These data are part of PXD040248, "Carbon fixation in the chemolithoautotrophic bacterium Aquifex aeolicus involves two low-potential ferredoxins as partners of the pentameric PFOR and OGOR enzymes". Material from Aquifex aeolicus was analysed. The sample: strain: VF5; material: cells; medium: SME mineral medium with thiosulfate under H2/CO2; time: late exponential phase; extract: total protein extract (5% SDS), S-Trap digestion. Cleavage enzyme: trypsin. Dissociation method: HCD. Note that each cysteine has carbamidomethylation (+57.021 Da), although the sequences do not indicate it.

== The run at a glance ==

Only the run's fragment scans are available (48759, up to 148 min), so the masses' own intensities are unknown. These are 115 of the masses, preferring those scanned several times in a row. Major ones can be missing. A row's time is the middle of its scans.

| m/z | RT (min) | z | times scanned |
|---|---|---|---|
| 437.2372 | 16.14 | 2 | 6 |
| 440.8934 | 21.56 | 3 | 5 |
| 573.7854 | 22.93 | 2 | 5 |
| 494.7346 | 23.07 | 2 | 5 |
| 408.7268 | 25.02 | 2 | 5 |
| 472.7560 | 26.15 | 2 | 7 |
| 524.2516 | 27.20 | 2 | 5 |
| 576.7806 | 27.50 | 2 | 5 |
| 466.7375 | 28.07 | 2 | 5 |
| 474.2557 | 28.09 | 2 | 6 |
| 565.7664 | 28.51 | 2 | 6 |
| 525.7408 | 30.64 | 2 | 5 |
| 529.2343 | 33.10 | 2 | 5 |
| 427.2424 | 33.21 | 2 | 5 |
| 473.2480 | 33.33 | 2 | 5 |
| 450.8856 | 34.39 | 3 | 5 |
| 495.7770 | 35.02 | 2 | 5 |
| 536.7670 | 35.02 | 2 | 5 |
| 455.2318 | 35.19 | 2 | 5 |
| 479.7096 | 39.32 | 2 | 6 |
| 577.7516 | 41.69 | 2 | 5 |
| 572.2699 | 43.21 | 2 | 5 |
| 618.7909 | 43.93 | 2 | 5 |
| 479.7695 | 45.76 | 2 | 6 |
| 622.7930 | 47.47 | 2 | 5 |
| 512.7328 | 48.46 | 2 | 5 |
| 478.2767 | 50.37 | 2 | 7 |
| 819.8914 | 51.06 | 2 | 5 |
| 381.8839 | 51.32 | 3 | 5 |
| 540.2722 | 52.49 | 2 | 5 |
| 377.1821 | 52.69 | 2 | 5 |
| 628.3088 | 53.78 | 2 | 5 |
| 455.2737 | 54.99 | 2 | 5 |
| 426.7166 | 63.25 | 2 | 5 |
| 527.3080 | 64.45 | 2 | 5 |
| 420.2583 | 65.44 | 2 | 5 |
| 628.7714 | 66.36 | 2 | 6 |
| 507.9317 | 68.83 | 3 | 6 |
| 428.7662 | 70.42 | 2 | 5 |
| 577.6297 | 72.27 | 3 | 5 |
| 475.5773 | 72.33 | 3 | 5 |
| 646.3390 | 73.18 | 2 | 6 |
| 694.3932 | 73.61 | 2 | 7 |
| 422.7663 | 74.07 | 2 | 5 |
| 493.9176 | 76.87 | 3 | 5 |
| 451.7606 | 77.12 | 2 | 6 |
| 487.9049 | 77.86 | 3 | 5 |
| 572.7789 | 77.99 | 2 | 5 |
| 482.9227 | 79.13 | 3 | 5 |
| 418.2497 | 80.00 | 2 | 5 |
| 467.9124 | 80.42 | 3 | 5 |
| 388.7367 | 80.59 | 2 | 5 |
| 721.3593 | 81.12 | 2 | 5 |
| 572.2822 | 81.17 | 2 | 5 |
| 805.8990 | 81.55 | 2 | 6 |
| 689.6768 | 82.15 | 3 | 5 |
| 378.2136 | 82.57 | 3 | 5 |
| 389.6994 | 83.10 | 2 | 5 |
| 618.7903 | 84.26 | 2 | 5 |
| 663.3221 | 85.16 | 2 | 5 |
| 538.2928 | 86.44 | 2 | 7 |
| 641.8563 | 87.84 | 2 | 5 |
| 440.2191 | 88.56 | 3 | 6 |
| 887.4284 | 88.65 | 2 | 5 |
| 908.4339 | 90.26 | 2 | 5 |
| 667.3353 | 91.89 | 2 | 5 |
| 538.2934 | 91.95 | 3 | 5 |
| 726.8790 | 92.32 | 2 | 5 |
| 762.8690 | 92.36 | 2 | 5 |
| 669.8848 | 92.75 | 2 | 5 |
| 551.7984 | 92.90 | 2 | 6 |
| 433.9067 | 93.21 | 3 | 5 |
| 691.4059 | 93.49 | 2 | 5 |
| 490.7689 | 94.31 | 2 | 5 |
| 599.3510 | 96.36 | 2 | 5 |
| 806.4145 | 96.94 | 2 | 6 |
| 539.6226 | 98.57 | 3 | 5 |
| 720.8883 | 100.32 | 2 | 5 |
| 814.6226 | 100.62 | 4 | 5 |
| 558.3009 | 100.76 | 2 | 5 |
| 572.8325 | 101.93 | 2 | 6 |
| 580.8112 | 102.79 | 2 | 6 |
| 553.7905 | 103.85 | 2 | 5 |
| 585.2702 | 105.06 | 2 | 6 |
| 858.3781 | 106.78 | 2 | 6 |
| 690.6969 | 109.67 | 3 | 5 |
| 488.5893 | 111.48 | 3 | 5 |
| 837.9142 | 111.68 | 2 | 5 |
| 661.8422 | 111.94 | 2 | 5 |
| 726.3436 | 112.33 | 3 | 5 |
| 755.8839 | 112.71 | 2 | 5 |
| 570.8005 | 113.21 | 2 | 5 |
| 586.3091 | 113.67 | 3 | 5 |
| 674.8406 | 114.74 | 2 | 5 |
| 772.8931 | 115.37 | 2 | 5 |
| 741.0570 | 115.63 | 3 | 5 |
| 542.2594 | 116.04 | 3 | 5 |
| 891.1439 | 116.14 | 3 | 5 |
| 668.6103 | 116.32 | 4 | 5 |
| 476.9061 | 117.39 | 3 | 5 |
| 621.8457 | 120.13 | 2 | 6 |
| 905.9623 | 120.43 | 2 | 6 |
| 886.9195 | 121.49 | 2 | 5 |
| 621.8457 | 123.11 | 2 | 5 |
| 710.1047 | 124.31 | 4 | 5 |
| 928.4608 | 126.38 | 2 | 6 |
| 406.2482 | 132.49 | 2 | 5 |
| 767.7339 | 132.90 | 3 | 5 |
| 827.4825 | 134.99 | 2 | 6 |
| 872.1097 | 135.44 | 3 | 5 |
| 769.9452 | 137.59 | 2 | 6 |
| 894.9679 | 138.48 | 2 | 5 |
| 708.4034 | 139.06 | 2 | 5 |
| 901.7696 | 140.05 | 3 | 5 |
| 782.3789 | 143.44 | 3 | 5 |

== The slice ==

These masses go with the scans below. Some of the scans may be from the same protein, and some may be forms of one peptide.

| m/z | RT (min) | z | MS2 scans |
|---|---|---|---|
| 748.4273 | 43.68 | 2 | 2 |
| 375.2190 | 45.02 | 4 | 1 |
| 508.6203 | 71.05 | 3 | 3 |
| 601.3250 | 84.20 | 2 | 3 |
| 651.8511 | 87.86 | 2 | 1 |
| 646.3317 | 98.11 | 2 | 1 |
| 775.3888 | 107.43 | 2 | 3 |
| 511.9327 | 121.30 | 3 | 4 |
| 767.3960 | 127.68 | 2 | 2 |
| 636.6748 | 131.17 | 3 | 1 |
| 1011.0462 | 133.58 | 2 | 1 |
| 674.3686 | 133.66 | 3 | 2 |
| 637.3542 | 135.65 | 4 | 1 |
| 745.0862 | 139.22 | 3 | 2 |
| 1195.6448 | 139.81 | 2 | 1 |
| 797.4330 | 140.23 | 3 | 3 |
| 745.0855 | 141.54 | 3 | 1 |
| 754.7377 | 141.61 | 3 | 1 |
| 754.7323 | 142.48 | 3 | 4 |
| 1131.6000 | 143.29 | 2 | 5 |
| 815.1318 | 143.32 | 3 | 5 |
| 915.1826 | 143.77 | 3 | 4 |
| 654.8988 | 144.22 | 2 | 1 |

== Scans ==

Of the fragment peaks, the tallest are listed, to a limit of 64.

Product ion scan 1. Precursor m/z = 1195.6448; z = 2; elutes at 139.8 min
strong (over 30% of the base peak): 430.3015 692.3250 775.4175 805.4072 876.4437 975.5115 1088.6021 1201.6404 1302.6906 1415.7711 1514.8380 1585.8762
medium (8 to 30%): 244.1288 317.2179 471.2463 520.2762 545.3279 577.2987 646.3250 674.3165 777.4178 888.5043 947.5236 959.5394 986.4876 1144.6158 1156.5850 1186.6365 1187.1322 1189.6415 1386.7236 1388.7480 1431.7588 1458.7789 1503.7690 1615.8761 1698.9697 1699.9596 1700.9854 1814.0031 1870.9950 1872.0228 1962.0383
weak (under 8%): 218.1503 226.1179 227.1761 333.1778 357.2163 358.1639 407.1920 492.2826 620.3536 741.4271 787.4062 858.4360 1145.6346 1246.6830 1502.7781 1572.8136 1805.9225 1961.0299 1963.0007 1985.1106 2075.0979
ID: KDYLGDIAVLTGGQAITEDLGIK (0.99)
Peak labels: {"b2-18": 226.1179, "b2": 244.1288, "y3": 317.2179, "b3": 407.1920, "y4": 430.3015, "a4": 492.2826, "b4": 520.2762, "y5": 545.3279, "b5": 577.2987, "b6-18": 674.3165, "b6": 692.3250, "y7": 775.4175, "a7": 777.4178, "b7": 805.4072, "b8-18": 858.4360, "b8": 876.4437, "y8": 888.5043, "a9": 947.5236, "y9": 959.5394, "b9": 975.5115, "b10": 1088.6021, "y11": 1144.6158, "parent-18(2+)": 1186.6365, "parent-17(2+)": 1187.1322, "b11": 1189.6415, "y12": 1201.6404, "y13": 1302.6906, "y14": 1415.7711, "b14": 1431.7588, "b15": 1502.7781, "b15 13C": 1503.7690, "y15": 1514.8380, "y16": 1585.8762, "b16": 1615.8761, "y17": 1698.9697, "y17 13C": 1699.9596, "y18": 1814.0031, "y19": 1870.9950}

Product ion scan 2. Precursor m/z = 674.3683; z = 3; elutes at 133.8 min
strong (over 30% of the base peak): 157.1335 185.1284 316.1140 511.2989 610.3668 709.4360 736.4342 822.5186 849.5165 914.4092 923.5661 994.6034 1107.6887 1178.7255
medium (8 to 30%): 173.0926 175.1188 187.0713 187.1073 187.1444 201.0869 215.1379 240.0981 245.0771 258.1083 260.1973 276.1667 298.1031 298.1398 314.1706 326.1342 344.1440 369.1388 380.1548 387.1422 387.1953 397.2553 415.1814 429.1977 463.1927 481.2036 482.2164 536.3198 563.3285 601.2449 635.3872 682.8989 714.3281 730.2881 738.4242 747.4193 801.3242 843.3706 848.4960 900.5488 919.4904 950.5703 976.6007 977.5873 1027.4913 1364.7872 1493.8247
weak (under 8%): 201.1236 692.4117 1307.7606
ID: IAEDVEGEALATLVVNHIK (0.99)
Peak labels: {"a2": 157.1335, "int(AT)": 173.0926, "b2": 185.1284, "int(EG)": 187.0713, "int(TL-28)": 187.1444, "int(AE)": 201.0869, "int(TL)": 215.1379, "int(GEA-18)": 240.0981, "int(ED)": 245.0771, "int(GEA)": 258.1083, "y2": 260.1973, "int(AED-18)": 298.1031, "b3": 314.1706, "int(AED)": 316.1140, "int(EDV-18)": 326.1342, "int(EDV)": 344.1440, "y3": 397.2553, "int(AEDV)": 415.1814, "b4": 429.1977, "y4": 511.2989, "y5": 610.3668, "y13(2+)": 682.8989, "y6-17": 692.4117, "y6": 709.4360, "b7": 714.3281, "y14(2+)": 747.4193, "y7": 822.5186, "b8": 843.3706, "b9": 914.4092, "y8": 923.5661, "y9-18": 976.6007, "y9": 994.6034, "b10": 1027.4913, "y10": 1107.6887, "y11": 1178.7255, "y12": 1307.7606, "y13": 1364.7872, "y14": 1493.8247}

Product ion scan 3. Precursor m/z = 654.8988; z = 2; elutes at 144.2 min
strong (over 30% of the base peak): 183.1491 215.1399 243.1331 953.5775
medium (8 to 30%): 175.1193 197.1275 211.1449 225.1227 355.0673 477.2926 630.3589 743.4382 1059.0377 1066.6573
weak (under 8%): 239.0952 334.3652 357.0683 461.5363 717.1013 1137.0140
ID: ELLPILEQVVR (0.99)
Peak labels: {"y1": 175.1193, "int(LP-28)": 183.1491, "int(LP)": 211.1449, "a2": 215.1399, "b2-18": 225.1227, "b2": 243.1331, "y8(2+)": 477.2926, "y5": 630.3589, "y6": 743.4382, "y8": 953.5775, "y9": 1066.6573}

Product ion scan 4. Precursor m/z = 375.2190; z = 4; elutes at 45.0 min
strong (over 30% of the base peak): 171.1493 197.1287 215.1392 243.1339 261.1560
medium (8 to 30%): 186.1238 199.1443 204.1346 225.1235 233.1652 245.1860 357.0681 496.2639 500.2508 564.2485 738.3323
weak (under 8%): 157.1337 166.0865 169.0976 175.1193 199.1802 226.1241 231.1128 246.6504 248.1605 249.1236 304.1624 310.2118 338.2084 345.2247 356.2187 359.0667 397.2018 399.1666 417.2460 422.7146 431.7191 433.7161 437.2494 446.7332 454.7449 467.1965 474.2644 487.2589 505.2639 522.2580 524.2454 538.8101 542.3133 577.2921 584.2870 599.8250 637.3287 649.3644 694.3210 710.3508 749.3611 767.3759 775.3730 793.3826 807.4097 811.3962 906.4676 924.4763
ID: VVVDKEHTTIIGGK as its M+2 isotope (0.99)
Peak labels: {"a2": 171.1493, "y2-18": 186.1238, "b2": 199.1443, "y2": 204.1346, "y3": 261.1560, "b8(2+)": 454.7449, "b9-18(2+)": 496.2639, "b9(2+)": 505.2639, "y10(2+)": 542.3133, "y11(2+)": 599.8250, "y12(2+)": 649.3644}

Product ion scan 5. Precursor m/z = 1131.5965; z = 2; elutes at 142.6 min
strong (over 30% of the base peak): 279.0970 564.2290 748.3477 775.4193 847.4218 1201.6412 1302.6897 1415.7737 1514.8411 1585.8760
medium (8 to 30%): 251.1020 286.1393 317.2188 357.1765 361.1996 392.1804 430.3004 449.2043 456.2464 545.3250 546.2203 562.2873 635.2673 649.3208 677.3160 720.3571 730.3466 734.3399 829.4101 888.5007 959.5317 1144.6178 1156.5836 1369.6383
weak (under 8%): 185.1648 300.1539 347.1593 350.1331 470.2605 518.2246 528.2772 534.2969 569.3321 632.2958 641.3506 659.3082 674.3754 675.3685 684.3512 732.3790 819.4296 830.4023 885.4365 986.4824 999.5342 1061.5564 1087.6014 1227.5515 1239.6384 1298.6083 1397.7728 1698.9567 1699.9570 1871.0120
Against scan 1, the neutral mass is about 128.10 Da lighter. The peaks in common include scan 1's y11, y12, y13, y14, y15, y16, y17 and y19. Moved by the same mass: scan 1's b3 to 279.0970 (b2 here), b4 to 392.1804 (b3 here), b5 to 449.2043 (b4 here), b6 to 564.2290 (b5 here), b7 to 677.3160 (b6 here).
ID: DYLGDIAVLTGGQAITEDLGIK (0.99)
Peak labels: {"a2": 251.1020, "b2": 279.0970, "int(LGD)": 286.1393, "int(DIA)": 300.1539, "y3": 317.2188, "int(GDIA)": 357.1765, "b3": 392.1804, "y4": 430.3004, "b4": 449.2043, "y5": 545.3250, "b5-18": 546.2203, "b5": 564.2290, "a6": 649.3208, "b6-18": 659.3082, "y6": 674.3754, "b6": 677.3160, "a7": 720.3571, "b7-18": 730.3466, "b7": 748.3477, "y7": 775.4193, "a8": 819.4296, "b8-18": 829.4101, "b8": 847.4218, "y8": 888.5007, "y9": 959.5317, "b10": 1061.5564, "y10": 1087.6014, "y11": 1144.6178, "y12": 1201.6412, "y13": 1302.6897, "y14-18": 1397.7728, "y14": 1415.7737, "y15": 1514.8411, "y16": 1585.8760, "y17": 1698.9567, "y17 13C": 1699.9570, "y19": 1871.0120}

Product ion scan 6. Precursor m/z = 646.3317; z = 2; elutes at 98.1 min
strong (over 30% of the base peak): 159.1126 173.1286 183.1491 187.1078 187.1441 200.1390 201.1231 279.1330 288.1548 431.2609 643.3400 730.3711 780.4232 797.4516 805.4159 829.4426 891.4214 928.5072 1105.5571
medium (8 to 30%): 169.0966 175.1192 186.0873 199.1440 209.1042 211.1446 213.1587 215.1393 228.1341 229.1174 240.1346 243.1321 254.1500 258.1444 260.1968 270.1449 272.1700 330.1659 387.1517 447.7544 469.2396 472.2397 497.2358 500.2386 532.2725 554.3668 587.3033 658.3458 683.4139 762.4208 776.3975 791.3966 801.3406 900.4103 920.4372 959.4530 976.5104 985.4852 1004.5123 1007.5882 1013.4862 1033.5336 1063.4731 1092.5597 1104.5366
ID: SVTLDMLGQAEK (0.90)
Peak labels: {"a2": 159.1126, "b2-18": 169.0966, "b2": 187.1078, "y2-18": 258.1444, "b3-18": 270.1449, "b3": 288.1548, "y3-17": 330.1659, "y5": 532.2725, "y7": 776.3975, "y8": 891.4214, "y9": 1004.5123, "y10": 1105.5571}

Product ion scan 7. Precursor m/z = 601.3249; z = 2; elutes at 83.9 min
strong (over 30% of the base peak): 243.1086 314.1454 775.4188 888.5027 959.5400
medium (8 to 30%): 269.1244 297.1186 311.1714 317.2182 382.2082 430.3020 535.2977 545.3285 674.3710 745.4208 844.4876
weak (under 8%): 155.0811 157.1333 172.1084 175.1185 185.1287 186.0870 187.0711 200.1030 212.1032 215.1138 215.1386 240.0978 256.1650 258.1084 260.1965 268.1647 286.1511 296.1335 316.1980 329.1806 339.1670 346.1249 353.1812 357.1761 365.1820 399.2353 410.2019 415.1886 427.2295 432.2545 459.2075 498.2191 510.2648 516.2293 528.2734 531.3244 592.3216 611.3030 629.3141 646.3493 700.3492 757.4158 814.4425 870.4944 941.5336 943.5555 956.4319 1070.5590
Relative to scan 5, this peptide measures about 1060.54 Da lighter. Recurring here: that scan's y3, y4, y5, y6, y7, y8 and y9.
ID: GGQAITEDLGIK (0.99)
Peak labels: {"int(AI-28)": 157.1333, "int(QA-28)": 172.1084, "int(AI)": 185.1287, "int(GQ)": 186.0870, "int(QA)": 200.1030, "a3": 215.1138, "int(IT)": 215.1386, "b3": 243.1086, "y2": 260.1965, "a4": 286.1511, "b4-18": 296.1335, "b4-17": 297.1186, "b4": 314.1454, "y3": 317.2182, "int(TED)": 346.1249, "a5": 399.2353, "b5-17": 410.2019, "b5": 427.2295, "y4": 430.3020, "int(ITED)": 459.2075, "b6-18": 510.2648, "b6": 528.2734, "y10-18(2+)": 535.2977, "y5": 545.3285, "parent-18(2+)": 592.3216, "y6": 674.3710, "y7": 775.4188, "y8-18": 870.4944, "y8": 888.5027, "y9-18": 941.5336, "y9": 959.5400}

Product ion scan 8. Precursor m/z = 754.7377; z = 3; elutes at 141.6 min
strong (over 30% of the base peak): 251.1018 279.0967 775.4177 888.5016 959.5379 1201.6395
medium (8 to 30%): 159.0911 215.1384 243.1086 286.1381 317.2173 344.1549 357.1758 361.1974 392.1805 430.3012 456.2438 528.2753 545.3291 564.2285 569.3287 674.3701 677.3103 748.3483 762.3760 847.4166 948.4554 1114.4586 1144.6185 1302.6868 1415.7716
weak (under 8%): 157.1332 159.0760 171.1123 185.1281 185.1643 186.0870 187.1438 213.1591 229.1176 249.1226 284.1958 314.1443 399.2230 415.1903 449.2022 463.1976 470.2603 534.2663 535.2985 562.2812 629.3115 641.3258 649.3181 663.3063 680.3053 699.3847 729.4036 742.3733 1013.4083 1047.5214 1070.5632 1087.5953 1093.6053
The same neutral mass as scan 5, at another charge. Recurring here: that scan's y7, y8, y9, y10, y11, y12, y13 and y14.
ID: DYLGDIAVLTGGQAITEDLGIK (0.90)
Peak labels: {"int(IA-28)": 157.1332, "int(TG)": 159.0760, "int(LG)": 171.1123, "int(IA)": 185.1281, "int(VL-28)": 185.1643, "int(GQ)": 186.0870, "int(LT-28)": 187.1438, "int(VL)": 213.1591, "int(LT)": 215.1384, "int(DI)": 229.1176, "int(GGQ)": 243.1086, "a2": 251.1018, "b2": 279.0967, "int(IAV)": 284.1958, "int(LGD)": 286.1381, "int(GGQA)": 314.1443, "y3": 317.2173, "int(TGGQ)": 344.1549, "int(GDIA)": 357.1758, "b3": 392.1805, "int(LGDI)": 399.2230, "y4": 430.3012, "b4": 449.2022, "y10-18(2+)": 535.2985, "y5": 545.3291, "b5": 564.2285, "a6": 649.3181, "y6": 674.3701, "b6": 677.3103, "y14-18(2+)": 699.3847, "b7": 748.3483, "y7": 775.4177, "b8": 847.4166, "y8": 888.5016, "y9": 959.5379, "y10-17": 1070.5632, "y10": 1087.5953, "y11": 1144.6185, "y12": 1201.6395, "y13": 1302.6868, "y14": 1415.7716}

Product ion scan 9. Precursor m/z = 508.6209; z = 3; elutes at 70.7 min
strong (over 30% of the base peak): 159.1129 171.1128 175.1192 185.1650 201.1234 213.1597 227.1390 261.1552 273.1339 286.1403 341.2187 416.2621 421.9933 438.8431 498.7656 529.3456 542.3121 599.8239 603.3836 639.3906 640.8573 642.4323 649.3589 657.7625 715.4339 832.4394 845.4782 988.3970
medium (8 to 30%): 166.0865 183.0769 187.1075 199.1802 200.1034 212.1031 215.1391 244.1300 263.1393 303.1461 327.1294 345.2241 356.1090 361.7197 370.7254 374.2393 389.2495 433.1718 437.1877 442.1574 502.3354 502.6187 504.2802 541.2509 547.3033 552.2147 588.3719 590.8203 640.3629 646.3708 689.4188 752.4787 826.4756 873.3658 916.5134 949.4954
ID: [Formyl]-VVVDKEHTTIIGGK (0.80)
Peak labels: {"y2-17": 187.1075, "b2": 227.1390, "y3-17": 244.1300, "y3": 261.1552, "int(IIGG)": 341.2187, "y4": 374.2393, "parent-18(3+)": 502.6187, "y10(2+)": 542.3121, "y6": 588.3719, "y11-18(2+)": 590.8203, "y11(2+)": 599.8239, "y12(2+)": 649.3589, "y7": 689.4188, "y8": 826.4756}

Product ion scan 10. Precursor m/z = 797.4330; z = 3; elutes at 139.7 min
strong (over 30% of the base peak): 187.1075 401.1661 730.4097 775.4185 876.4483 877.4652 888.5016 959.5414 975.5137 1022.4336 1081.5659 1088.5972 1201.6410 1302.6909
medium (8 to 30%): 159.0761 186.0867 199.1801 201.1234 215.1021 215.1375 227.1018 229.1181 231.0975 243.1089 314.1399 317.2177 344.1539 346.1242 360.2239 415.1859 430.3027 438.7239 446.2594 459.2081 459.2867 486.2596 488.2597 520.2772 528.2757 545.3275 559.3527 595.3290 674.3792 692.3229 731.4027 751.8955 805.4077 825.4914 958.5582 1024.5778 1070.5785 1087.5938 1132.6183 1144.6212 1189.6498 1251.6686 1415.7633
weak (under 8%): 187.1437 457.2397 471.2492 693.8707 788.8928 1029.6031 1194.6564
The same neutral mass as scan 1, in a different charge state and at about the same time. Recurring here: that scan's y5, y7, y8, y9, y11, y12, y13 and y14.
ID: KDYLGDIAVLTGGQAITEDLGIK (0.99)
Peak labels: {"int(TG)": 159.0761, "int(GQ)": 186.0867, "int(LT-28)": 187.1437, "int(DI-28)": 201.1234, "int(LT)": 215.1375, "b2-17": 227.1018, "int(DI)": 229.1181, "int(TE)": 231.0975, "int(GGQ)": 243.1089, "y3": 317.2177, "int(TGGQ)": 344.1539, "int(TED)": 346.1242, "y4": 430.3027, "b8(2+)": 438.7239, "int(ITED)": 459.2081, "b9(2+)": 488.2597, "b4": 520.2772, "y5": 545.3275, "b11(2+)": 595.3290, "y6": 674.3792, "b6": 692.3229, "b15(2+)": 751.8955, "y7": 775.4185, "b7": 805.4077, "b8": 876.4483, "y8": 888.5016, "y9": 959.5414, "b9": 975.5137, "b10-18": 1070.5785, "y10": 1087.5938, "b10": 1088.5972, "y11": 1144.6212, "b11": 1189.6498, "y12": 1201.6410, "y13": 1302.6909, "y14": 1415.7633}
Looks chimeric with: DVEGLGFFGDVVNVK (2+, m/z 797.91): b2 215.1021, y3 360.2239, b4 401.1661, y7 730.4097, y10 1081.5659, y11 1194.6564, y12 1251.6686

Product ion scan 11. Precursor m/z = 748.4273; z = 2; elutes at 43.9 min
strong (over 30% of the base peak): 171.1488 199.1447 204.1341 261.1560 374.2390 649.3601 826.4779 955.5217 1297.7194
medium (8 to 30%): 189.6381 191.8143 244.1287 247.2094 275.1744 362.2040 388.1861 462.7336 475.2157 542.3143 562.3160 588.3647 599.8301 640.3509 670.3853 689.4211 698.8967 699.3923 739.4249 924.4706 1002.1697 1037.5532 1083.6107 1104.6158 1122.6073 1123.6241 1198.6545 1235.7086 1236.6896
ID: VVVDKEHTTIIGGK (0.99)
Peak labels: {"a2": 171.1488, "b2": 199.1447, "y2": 204.1341, "y3-17": 244.1287, "y3": 261.1560, "y4": 374.2390, "y10(2+)": 542.3143, "y6": 588.3647, "y11(2+)": 599.8301, "y12-18(2+)": 640.3509, "y12(2+)": 649.3601, "b6": 670.3853, "y7": 689.4211, "y13(2+)": 698.8967, "y13(2+) 13C": 699.3923, "parent-18(2+)": 739.4249, "y8": 826.4779, "y9": 955.5217, "y10": 1083.6107, "b10-18": 1104.6158, "b10": 1122.6073, "y11": 1198.6545, "b11": 1235.7086, "y12": 1297.7194}

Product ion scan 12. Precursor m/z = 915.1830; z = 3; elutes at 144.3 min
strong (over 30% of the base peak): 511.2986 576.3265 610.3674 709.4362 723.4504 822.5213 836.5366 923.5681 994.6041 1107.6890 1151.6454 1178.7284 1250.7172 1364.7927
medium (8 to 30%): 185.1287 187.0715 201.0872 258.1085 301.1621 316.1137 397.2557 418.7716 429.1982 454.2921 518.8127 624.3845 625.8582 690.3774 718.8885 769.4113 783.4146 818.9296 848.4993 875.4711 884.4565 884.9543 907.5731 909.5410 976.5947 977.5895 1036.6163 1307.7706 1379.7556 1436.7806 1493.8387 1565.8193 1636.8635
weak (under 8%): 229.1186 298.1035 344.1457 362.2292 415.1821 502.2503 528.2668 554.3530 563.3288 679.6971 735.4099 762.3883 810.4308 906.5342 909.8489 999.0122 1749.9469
Against scan 2, the neutral mass is about 722.44 Da heavier. Recurring here: that scan's y7, y8, y9, y10, y11, y12, y13 and y14. Moved by the same mass: that scan's b2 to 907.5731 (b9 here), b3 to 1036.6163 (b10 here), b4 to 1151.6454 (b11 here), b7 to 1436.7806 (b14 here), b8 to 1565.8193 (b15 here).
ID: SGRPLLVIAEDVEGEALATLVVNHIK (0.99)
Peak labels: {"int(IA)": 185.1287, "int(EG)": 187.0715, "int(AE)": 201.0872, "int(VE)": 229.1186, "int(GEA)": 258.1085, "int(AED-18)": 298.1035, "b3": 301.1621, "int(AED)": 316.1137, "int(EDV)": 344.1457, "b7(2+)": 362.2292, "y3": 397.2557, "int(AEDV)": 415.1821, "b8(2+)": 418.7716, "int(IAED)": 429.1982, "b9(2+)": 454.2921, "b5": 511.2986, "b10(2+)": 518.8127, "y10(2+)": 554.3530, "b11(2+)": 576.3265, "y5": 610.3674, "b6": 624.3845, "b12(2+)": 625.8582, "b13(2+)": 690.3774, "y6": 709.4362, "b14(2+)": 718.8885, "b7": 723.4504, "b15(2+)": 783.4146, "b16(2+)": 818.9296, "y7": 822.5213, "b8": 836.5366, "b17(2+)": 875.4711, "y8-17": 906.5342, "b9": 907.5731, "y8": 923.5681, "y9-18": 976.5947, "y9-17": 977.5895, "y9": 994.6041, "b10": 1036.6163, "y10": 1107.6890, "b11": 1151.6454, "y11": 1178.7284, "b12": 1250.7172, "y12": 1307.7706, "y13": 1364.7927, "b13": 1379.7556, "b14": 1436.7806, "y14": 1493.8387, "b15": 1565.8193, "b16": 1636.8635, "b17": 1749.9469}

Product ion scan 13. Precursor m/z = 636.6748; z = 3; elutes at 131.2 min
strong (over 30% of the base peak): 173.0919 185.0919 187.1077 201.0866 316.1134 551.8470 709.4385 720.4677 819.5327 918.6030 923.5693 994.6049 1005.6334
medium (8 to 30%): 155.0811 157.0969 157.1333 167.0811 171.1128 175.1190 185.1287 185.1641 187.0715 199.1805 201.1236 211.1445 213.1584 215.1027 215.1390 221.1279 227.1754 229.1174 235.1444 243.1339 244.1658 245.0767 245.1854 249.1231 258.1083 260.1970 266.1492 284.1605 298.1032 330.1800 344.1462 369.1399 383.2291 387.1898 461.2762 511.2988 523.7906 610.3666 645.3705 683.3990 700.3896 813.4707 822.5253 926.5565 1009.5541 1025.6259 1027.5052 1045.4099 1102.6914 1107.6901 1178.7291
Compared with scan 2, the neutral mass is about 113.08 Da lighter. Shared peaks include that scan's y4, y5, y6, y7, y8, y9, y10 and y11. Shifted by that mass: scan 2's b3 to 201.0866 (b2 here), b4 to 316.1134 (b3 here).
ID: AEDVEGEALATLVVNHIK (0.99)
Peak labels: {"a2": 173.0919, "b2": 201.0866, "int(GEA)": 258.1083, "y2": 260.1970, "b3-18": 298.1032, "b3": 316.1134, "int(EDV)": 344.1462, "y4": 511.2988, "y5": 610.3666, "y6": 709.4385, "y7": 822.5253, "y8": 923.5693, "y9": 994.6049, "y10": 1107.6901, "y11": 1178.7291}

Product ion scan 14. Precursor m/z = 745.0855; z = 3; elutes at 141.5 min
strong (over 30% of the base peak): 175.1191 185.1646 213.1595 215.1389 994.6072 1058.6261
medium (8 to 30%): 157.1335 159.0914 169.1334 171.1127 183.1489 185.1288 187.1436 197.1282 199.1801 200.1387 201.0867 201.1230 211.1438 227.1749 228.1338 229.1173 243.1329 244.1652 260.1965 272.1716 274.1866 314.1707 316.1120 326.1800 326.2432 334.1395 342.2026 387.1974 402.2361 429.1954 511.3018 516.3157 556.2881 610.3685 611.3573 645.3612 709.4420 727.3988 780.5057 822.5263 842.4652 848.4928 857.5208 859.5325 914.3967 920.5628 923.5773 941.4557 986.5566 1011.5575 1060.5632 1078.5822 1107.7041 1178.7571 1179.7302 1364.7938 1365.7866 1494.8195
Relative to scan 2, the neutral mass is about 212.15 Da heavier. Shared peaks include that scan's y4, y5, y6, y7, y8, y9, y10 and y13.
ID: LVIAEDVEGEALATLVVNHIK (0.99)
Peak labels: {"a2": 185.1646, "b2": 213.1595, "y2": 260.1965, "int(IAE)": 314.1707, "int(AED)": 316.1120, "b3": 326.2432, "y4": 511.3018, "y5": 610.3685, "y6": 709.4420, "y7": 822.5263, "y8": 923.5773, "y9": 994.6072, "y20(2+)": 1060.5632, "y10": 1107.7041, "y13": 1364.7938, "y13 13C": 1365.7866}

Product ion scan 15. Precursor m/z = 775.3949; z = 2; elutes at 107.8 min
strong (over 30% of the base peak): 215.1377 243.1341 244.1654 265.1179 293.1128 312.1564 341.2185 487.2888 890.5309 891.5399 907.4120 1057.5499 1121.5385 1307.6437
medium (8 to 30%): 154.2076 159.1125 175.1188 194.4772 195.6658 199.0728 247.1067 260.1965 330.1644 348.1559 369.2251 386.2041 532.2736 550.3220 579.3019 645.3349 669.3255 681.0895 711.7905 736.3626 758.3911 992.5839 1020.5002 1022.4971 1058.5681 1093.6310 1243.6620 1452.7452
ID: LESVTLDM[Oxidation]LGQAEK (0.99)
Peak labels: {"a2": 215.1377, "b2": 243.1341, "b3-18": 312.1564, "b3": 330.1644, "y5": 532.2736, "b7": 758.3911, "y8": 907.4120, "y9": 1020.5002, "y10-64": 1057.5499, "y10": 1121.5385, "y12": 1307.6437}

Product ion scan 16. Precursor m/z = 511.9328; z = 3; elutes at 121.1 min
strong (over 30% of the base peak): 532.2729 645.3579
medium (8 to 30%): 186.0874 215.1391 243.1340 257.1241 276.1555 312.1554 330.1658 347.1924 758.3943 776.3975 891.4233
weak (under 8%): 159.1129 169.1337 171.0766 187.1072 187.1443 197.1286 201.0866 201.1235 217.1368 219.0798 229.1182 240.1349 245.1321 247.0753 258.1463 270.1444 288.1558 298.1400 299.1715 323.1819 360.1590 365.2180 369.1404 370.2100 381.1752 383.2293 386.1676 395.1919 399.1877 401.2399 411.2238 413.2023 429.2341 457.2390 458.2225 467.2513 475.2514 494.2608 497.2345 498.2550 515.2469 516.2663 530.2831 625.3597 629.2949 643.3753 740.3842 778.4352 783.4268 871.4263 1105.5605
Compared with scan 15, this peptide measures about 16.00 Da lighter. The peaks in common include scan 15's b2, b3, b7 and y5. Moved by the same mass: scan 15's y8 to 891.4233, y10 to 1105.5605.
ID: LESVTLDMLGQAEK (0.99)
Peak labels: {"int(SV-28)": 159.1129, "int(GQ)": 186.0874, "int(SV)": 187.1072, "int(AE)": 201.0866, "int(VT)": 201.1235, "a2": 215.1391, "int(ML-28)": 217.1368, "int(DM-28)": 219.0798, "int(LD)": 229.1182, "b2": 243.1340, "int(ML)": 245.1321, "int(DM)": 247.0753, "int(GQA)": 257.1241, "y2-18": 258.1463, "int(SVT-18)": 270.1444, "y2": 276.1555, "int(SVT)": 288.1558, "int(LGQ)": 299.1715, "b3-18": 312.1554, "y6(2+)": 323.1819, "b3": 330.1658, "y3": 347.1924, "int(LDM)": 360.1590, "int(LGQA)": 370.2100, "int(GQAE)": 386.1676, "a4": 401.2399, "b4-18": 411.2238, "b4": 429.2341, "y4-18": 457.2390, "y4-17": 458.2225, "y4": 475.2514, "y5-17": 515.2469, "b5": 530.2831, "y5": 532.2729, "b6-18": 625.3597, "y6": 645.3579, "b7-18": 740.3842, "b7": 758.3943, "y7": 776.3975, "b8-18": 871.4263, "y8": 891.4233, "y10": 1105.5605}

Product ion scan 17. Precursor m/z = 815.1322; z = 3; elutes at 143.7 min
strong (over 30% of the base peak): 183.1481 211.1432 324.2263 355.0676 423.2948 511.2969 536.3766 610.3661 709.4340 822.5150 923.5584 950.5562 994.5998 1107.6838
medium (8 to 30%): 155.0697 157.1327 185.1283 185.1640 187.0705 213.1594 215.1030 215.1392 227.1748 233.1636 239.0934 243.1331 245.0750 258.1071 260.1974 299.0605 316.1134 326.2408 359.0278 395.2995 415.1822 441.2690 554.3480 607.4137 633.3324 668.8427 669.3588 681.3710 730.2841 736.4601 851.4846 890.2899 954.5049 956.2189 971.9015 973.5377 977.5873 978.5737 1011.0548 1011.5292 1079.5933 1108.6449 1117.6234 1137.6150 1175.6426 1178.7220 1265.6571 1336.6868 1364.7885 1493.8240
Against scan 14, this peptide measures about 210.14 Da heavier. The peaks in common include that scan's y4, y5, y6, y7, y8, y9, y10 and y13. Moved by the same mass: that scan's b2 to 423.2948 (b4 here), b3 to 536.3766 (b5 here).
ID: PLLVIAEDVEGEALATLVVNHIK (0.99)
Peak labels: {"int(IA-28)": 157.1327, "a2": 183.1481, "int(IA)": 185.1283, "int(LV-28)": 185.1640, "int(EG)": 187.0705, "b2": 211.1432, "int(LV)": 213.1594, "int(DV)": 215.1030, "int(TL)": 215.1392, "int(LL)": 227.1748, "int(ED)": 245.0750, "int(GEA)": 258.1071, "y2": 260.1974, "int(AED)": 316.1134, "b3": 324.2263, "int(LLV)": 326.2408, "a4": 395.2995, "int(AEDV)": 415.1822, "b4": 423.2948, "y4": 511.2969, "b5": 536.3766, "y10(2+)": 554.3480, "b6": 607.4137, "y5": 610.3661, "y6": 709.4340, "b7": 736.4601, "y7": 822.5150, "b8": 851.4846, "y8": 923.5584, "b9": 950.5562, "y18(2+)": 954.5049, "y9": 994.5998, "y19(2+)": 1011.0548, "b10": 1079.5933, "y10": 1107.6838, "y11": 1178.7220, "b12": 1265.6571, "b13": 1336.6868, "y13": 1364.7885, "y14": 1493.8240}

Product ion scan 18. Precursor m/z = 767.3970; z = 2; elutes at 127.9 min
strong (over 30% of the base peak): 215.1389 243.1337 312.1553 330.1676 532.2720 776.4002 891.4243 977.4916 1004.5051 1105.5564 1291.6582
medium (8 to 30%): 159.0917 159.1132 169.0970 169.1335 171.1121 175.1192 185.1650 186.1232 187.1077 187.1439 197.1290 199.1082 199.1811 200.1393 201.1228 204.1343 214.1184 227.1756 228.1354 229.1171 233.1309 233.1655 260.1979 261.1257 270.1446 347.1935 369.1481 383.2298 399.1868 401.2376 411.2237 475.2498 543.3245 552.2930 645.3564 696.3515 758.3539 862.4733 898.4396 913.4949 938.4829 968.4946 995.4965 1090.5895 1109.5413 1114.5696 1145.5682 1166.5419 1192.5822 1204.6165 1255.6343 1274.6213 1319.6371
Same neutral mass as scan 16, at another charge, but 7 min later. Recurring here: that scan's b3, y3, y4, y5, y6, y7, y8 and y10.
ID: LESVTLDMLGQAEK (0.99)
Peak labels: {"int(SV-28)": 159.1132, "int(SV-18)": 169.0970, "int(LG)": 171.1121, "int(SV)": 187.1077, "int(VT)": 201.1228, "a2": 215.1389, "int(LD)": 229.1171, "b2": 243.1337, "b3-18": 312.1553, "b3": 330.1676, "y3": 347.1935, "int(SVTL)": 401.2376, "b4-18": 411.2237, "y4": 475.2498, "y5": 532.2720, "y6": 645.3564, "y7": 776.4002, "y8": 891.4243, "y9": 1004.5051, "y10": 1105.5564, "y11": 1204.6165, "y12-17": 1274.6213, "y12": 1291.6582}

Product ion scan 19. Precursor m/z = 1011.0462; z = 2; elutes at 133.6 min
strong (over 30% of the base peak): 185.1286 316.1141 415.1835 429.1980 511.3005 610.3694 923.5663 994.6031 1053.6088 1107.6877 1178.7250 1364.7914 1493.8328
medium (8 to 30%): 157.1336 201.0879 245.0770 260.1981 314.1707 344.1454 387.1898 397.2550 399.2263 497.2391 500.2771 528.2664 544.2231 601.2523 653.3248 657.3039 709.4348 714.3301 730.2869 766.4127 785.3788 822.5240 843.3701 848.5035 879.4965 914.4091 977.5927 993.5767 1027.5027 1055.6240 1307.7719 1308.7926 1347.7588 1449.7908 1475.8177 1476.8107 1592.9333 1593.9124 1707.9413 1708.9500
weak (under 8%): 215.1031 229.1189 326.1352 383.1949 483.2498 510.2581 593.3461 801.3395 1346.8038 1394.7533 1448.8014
The same neutral mass as scan 2, in a different charge state and at about the same time. Recurring here: scan 2's y7, y8, y9, y10, y11, y12, y13 and y14.
ID: IAEDVEGEALATLVVNHIK (0.99)
Peak labels: {"a2": 157.1336, "b2": 185.1286, "int(AE)": 201.0879, "int(DV)": 215.1031, "int(VE)": 229.1189, "int(ED)": 245.0770, "y2": 260.1981, "b3": 314.1707, "int(AED)": 316.1141, "int(EDV-18)": 326.1352, "int(EDV)": 344.1454, "y3": 397.2550, "int(AEDV)": 415.1835, "b4": 429.1980, "b5-18": 510.2581, "y4": 511.3005, "b5": 528.2664, "y5-17": 593.3461, "y5": 610.3694, "b6": 657.3039, "y6": 709.4348, "b7": 714.3301, "y7": 822.5240, "b8": 843.3701, "b9": 914.4091, "y8": 923.5663, "y9": 994.6031, "b10": 1027.5027, "y10": 1107.6877, "y11": 1178.7250, "y12": 1307.7719, "y13-17": 1347.7588, "y13": 1364.7914, "y14-18": 1475.8177, "y14-17": 1476.8107, "y14": 1493.8328, "y16": 1707.9413, "y16 13C": 1708.9500}

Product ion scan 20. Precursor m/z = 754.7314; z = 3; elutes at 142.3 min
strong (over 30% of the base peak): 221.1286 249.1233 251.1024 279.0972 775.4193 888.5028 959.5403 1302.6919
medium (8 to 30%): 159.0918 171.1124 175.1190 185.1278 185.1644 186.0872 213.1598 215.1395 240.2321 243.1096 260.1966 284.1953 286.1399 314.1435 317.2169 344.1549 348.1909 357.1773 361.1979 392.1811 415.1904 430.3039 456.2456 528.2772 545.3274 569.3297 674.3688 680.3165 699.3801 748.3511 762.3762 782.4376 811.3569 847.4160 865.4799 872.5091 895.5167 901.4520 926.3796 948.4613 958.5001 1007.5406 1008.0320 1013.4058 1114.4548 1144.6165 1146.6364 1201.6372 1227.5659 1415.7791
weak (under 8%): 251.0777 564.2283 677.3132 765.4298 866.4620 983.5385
The same neutral mass as scan 5, at another charge and at about the same time. Shared peaks include that scan's y6, y7, y8, y9, y11, y12, y13 and y14.
ID: DYLGDIAVLTGGQAITEDLGIK (0.99)
Peak labels: {"int(LG)": 171.1124, "int(IA)": 185.1278, "int(VL-28)": 185.1644, "int(GQ)": 186.0872, "int(VL)": 213.1598, "int(LT)": 215.1395, "int(GGQ)": 243.1096, "a2": 251.1024, "y2": 260.1966, "b2": 279.0972, "int(IAV)": 284.1953, "int(LGD)": 286.1399, "int(GGQA)": 314.1435, "y3": 317.2169, "int(TGGQ)": 344.1549, "int(GDIA)": 357.1773, "b3": 392.1811, "y4": 430.3039, "y5": 545.3274, "b5": 564.2283, "y6": 674.3688, "b6": 677.3132, "y14-18(2+)": 699.3801, "b7": 748.3511, "y7": 775.4193, "b8": 847.4160, "y8": 888.5028, "y9": 959.5403, "y20-18(2+)": 983.5385, "y11": 1144.6165, "y12": 1201.6372, "y13": 1302.6919, "y14": 1415.7791}

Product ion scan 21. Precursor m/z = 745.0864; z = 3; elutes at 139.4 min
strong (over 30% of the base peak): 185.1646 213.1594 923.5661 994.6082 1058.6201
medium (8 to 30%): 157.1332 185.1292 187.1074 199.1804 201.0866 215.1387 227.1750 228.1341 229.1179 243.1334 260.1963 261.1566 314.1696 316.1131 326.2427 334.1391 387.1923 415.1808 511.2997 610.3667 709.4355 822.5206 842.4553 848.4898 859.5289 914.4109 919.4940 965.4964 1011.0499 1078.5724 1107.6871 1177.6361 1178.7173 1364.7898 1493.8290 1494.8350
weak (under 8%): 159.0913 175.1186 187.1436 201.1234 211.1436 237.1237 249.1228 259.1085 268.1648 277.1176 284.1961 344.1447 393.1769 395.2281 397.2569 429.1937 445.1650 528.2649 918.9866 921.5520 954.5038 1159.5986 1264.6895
The same precursor as scan 14, but 2 min earlier. Recurring here: scan 14's y4, y5, y6, y7, y8, y9, y10 and y13.
ID: LVIAEDVEGEALATLVVNHIK (0.99)
Peak labels: {"int(IA-28)": 157.1332, "int(IA)": 185.1292, "a2": 185.1646, "int(TL-28)": 187.1436, "int(AE)": 201.0866, "int(VE-28)": 201.1234, "b2": 213.1594, "int(TL)": 215.1387, "int(VE)": 229.1179, "y2": 260.1963, "int(VIA)": 284.1961, "int(IAE)": 314.1696, "int(AED)": 316.1131, "b3": 326.2427, "int(EDV)": 344.1447, "y3": 397.2569, "int(AEDV)": 415.1808, "y4": 511.2997, "y5": 610.3667, "y6": 709.4355, "y7": 822.5206, "y17(2+)": 918.9866, "y17(2+) 13C": 919.4940, "y8": 923.5661, "y18(2+)": 954.5038, "y9": 994.6082, "y19(2+)": 1011.0499, "y10": 1107.6871, "y11": 1178.7173, "y13": 1364.7898, "y14": 1493.8290, "y14 13C": 1494.8350}

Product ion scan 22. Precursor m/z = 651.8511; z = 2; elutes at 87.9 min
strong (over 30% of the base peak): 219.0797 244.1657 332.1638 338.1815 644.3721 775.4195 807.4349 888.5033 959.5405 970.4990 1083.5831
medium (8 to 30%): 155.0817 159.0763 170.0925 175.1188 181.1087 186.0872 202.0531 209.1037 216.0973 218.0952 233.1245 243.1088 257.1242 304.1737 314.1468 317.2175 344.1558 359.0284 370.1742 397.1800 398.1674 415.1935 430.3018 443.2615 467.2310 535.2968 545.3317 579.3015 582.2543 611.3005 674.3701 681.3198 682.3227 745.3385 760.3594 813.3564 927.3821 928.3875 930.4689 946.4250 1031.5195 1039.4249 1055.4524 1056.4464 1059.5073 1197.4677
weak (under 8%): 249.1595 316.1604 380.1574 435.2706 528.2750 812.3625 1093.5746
Relative to scan 7, this peptide measures about 101.05 Da heavier. Recurring here: that scan's y3, y4, y5, y6, y7, y8 and y9. Moved by the same mass: that scan's b3 to 344.1558 (b4 here), b4 to 415.1935 (b5 here), b5 to 528.2750 (b6 here).
ID: TGGQAITEDLGIK (0.99)
Peak labels: {"b2": 159.0763, "b3": 216.0973, "int(GGQ)": 243.1088, "int(GQA)": 257.1242, "int(GGQA)": 314.1468, "a4": 316.1604, "y3": 317.2175, "b4": 344.1558, "b5-18": 397.1800, "b5-17": 398.1674, "b5": 415.1935, "y4": 430.3018, "b6": 528.2750, "y10-18(2+)": 535.2968, "y5": 545.3317, "y6": 674.3701, "y7": 775.4195, "y8": 888.5033, "y9": 959.5405}

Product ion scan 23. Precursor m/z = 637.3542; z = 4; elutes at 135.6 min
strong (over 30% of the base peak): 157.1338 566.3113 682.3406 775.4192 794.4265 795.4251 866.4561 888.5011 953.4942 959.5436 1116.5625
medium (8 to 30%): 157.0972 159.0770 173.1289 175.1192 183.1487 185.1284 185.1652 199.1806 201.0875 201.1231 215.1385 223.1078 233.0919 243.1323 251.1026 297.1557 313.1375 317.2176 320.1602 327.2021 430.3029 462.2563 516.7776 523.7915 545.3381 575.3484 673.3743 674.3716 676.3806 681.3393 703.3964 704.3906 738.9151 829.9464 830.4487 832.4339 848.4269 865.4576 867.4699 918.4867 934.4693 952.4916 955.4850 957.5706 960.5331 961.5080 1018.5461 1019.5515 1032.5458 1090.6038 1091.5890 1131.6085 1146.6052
Against scan 10, this peptide measures about 156.11 Da heavier. Shared peaks include scan 10's y3, y4, y6, y7, y8 and y9. Moved by the same mass, divided by the ion's charge: that scan's b4 to 676.3806 (b5 here), b6 to 848.4269 (b7 here), b7 to 961.5080 (b8 here), b8 to 1032.5458 (b9 here), b8(2+) to 516.7776 (b9(2+) here).
ID: RKDYLGDIAVLTGGQAITEDLGIK (0.99)
Peak labels: {"y3": 317.2176, "y4": 430.3029, "b9(2+)": 516.7776, "b10(2+)": 566.3113, "b12(2+)": 673.3743, "y6": 674.3716, "b5": 676.3806, "y7": 775.4192, "b15(2+)": 794.4265, "b16(2+)": 829.9464, "b16(2+) 13C": 830.4487, "b7": 848.4269, "y8": 888.5011, "y9": 959.5436, "b8": 961.5080, "b9": 1032.5458, "b10": 1131.6085}

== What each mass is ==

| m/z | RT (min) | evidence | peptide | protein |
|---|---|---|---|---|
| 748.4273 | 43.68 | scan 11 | VVVDKEHTTIIGGK | groEL |
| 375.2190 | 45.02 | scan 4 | VVVDKEHTTIIGGK as its M+2 isotope | groEL |
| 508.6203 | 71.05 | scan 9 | [Formyl]-VVVDKEHTTIIGGK (uncertain) | groEL, if the peptide is right |
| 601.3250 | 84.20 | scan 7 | GGQAITEDLGIK | groEL |
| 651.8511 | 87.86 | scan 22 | TGGQAITEDLGIK | groEL |
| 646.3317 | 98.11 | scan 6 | SVTLDMLGQAEK | groEL |
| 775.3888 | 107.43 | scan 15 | LESVTLDM[Oxidation]LGQAEK | groEL |
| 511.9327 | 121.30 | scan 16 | LESVTLDMLGQAEK | groEL |
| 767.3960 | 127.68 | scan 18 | LESVTLDMLGQAEK | groEL |
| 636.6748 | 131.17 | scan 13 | AEDVEGEALATLVVNHIK | groEL |
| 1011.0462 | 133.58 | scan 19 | IAEDVEGEALATLVVNHIK | groEL |
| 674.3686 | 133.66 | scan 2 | IAEDVEGEALATLVVNHIK | groEL |
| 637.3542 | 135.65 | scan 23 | RKDYLGDIAVLTGGQAITEDLGIK | groEL |
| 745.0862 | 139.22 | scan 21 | LVIAEDVEGEALATLVVNHIK | groEL |
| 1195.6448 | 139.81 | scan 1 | KDYLGDIAVLTGGQAITEDLGIK | groEL |
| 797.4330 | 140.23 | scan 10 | KDYLGDIAVLTGGQAITEDLGIK | groEL |
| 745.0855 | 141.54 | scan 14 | LVIAEDVEGEALATLVVNHIK | groEL |
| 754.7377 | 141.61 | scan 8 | DYLGDIAVLTGGQAITEDLGIK | groEL |
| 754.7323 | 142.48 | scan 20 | DYLGDIAVLTGGQAITEDLGIK | groEL |
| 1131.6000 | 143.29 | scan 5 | DYLGDIAVLTGGQAITEDLGIK | groEL |
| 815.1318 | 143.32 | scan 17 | PLLVIAEDVEGEALATLVVNHIK | groEL |
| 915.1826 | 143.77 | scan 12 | SGRPLLVIAEDVEGEALATLVVNHIK | groEL |
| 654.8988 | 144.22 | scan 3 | ELLPILEQVVR | groEL |

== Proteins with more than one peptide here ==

- Scans 1, 2, 3, 4, 5, 6, 7, 8, 10, 11, 12, 13, 14, 15, 16, 17, 18, 19, 20, 21, 22 and 23: 14 peptides of Chaperonin GroEL (groEL, O67943). These scans cover residues 232-268 and 285-336 of its 545 residues. Scan 9 may belong here too.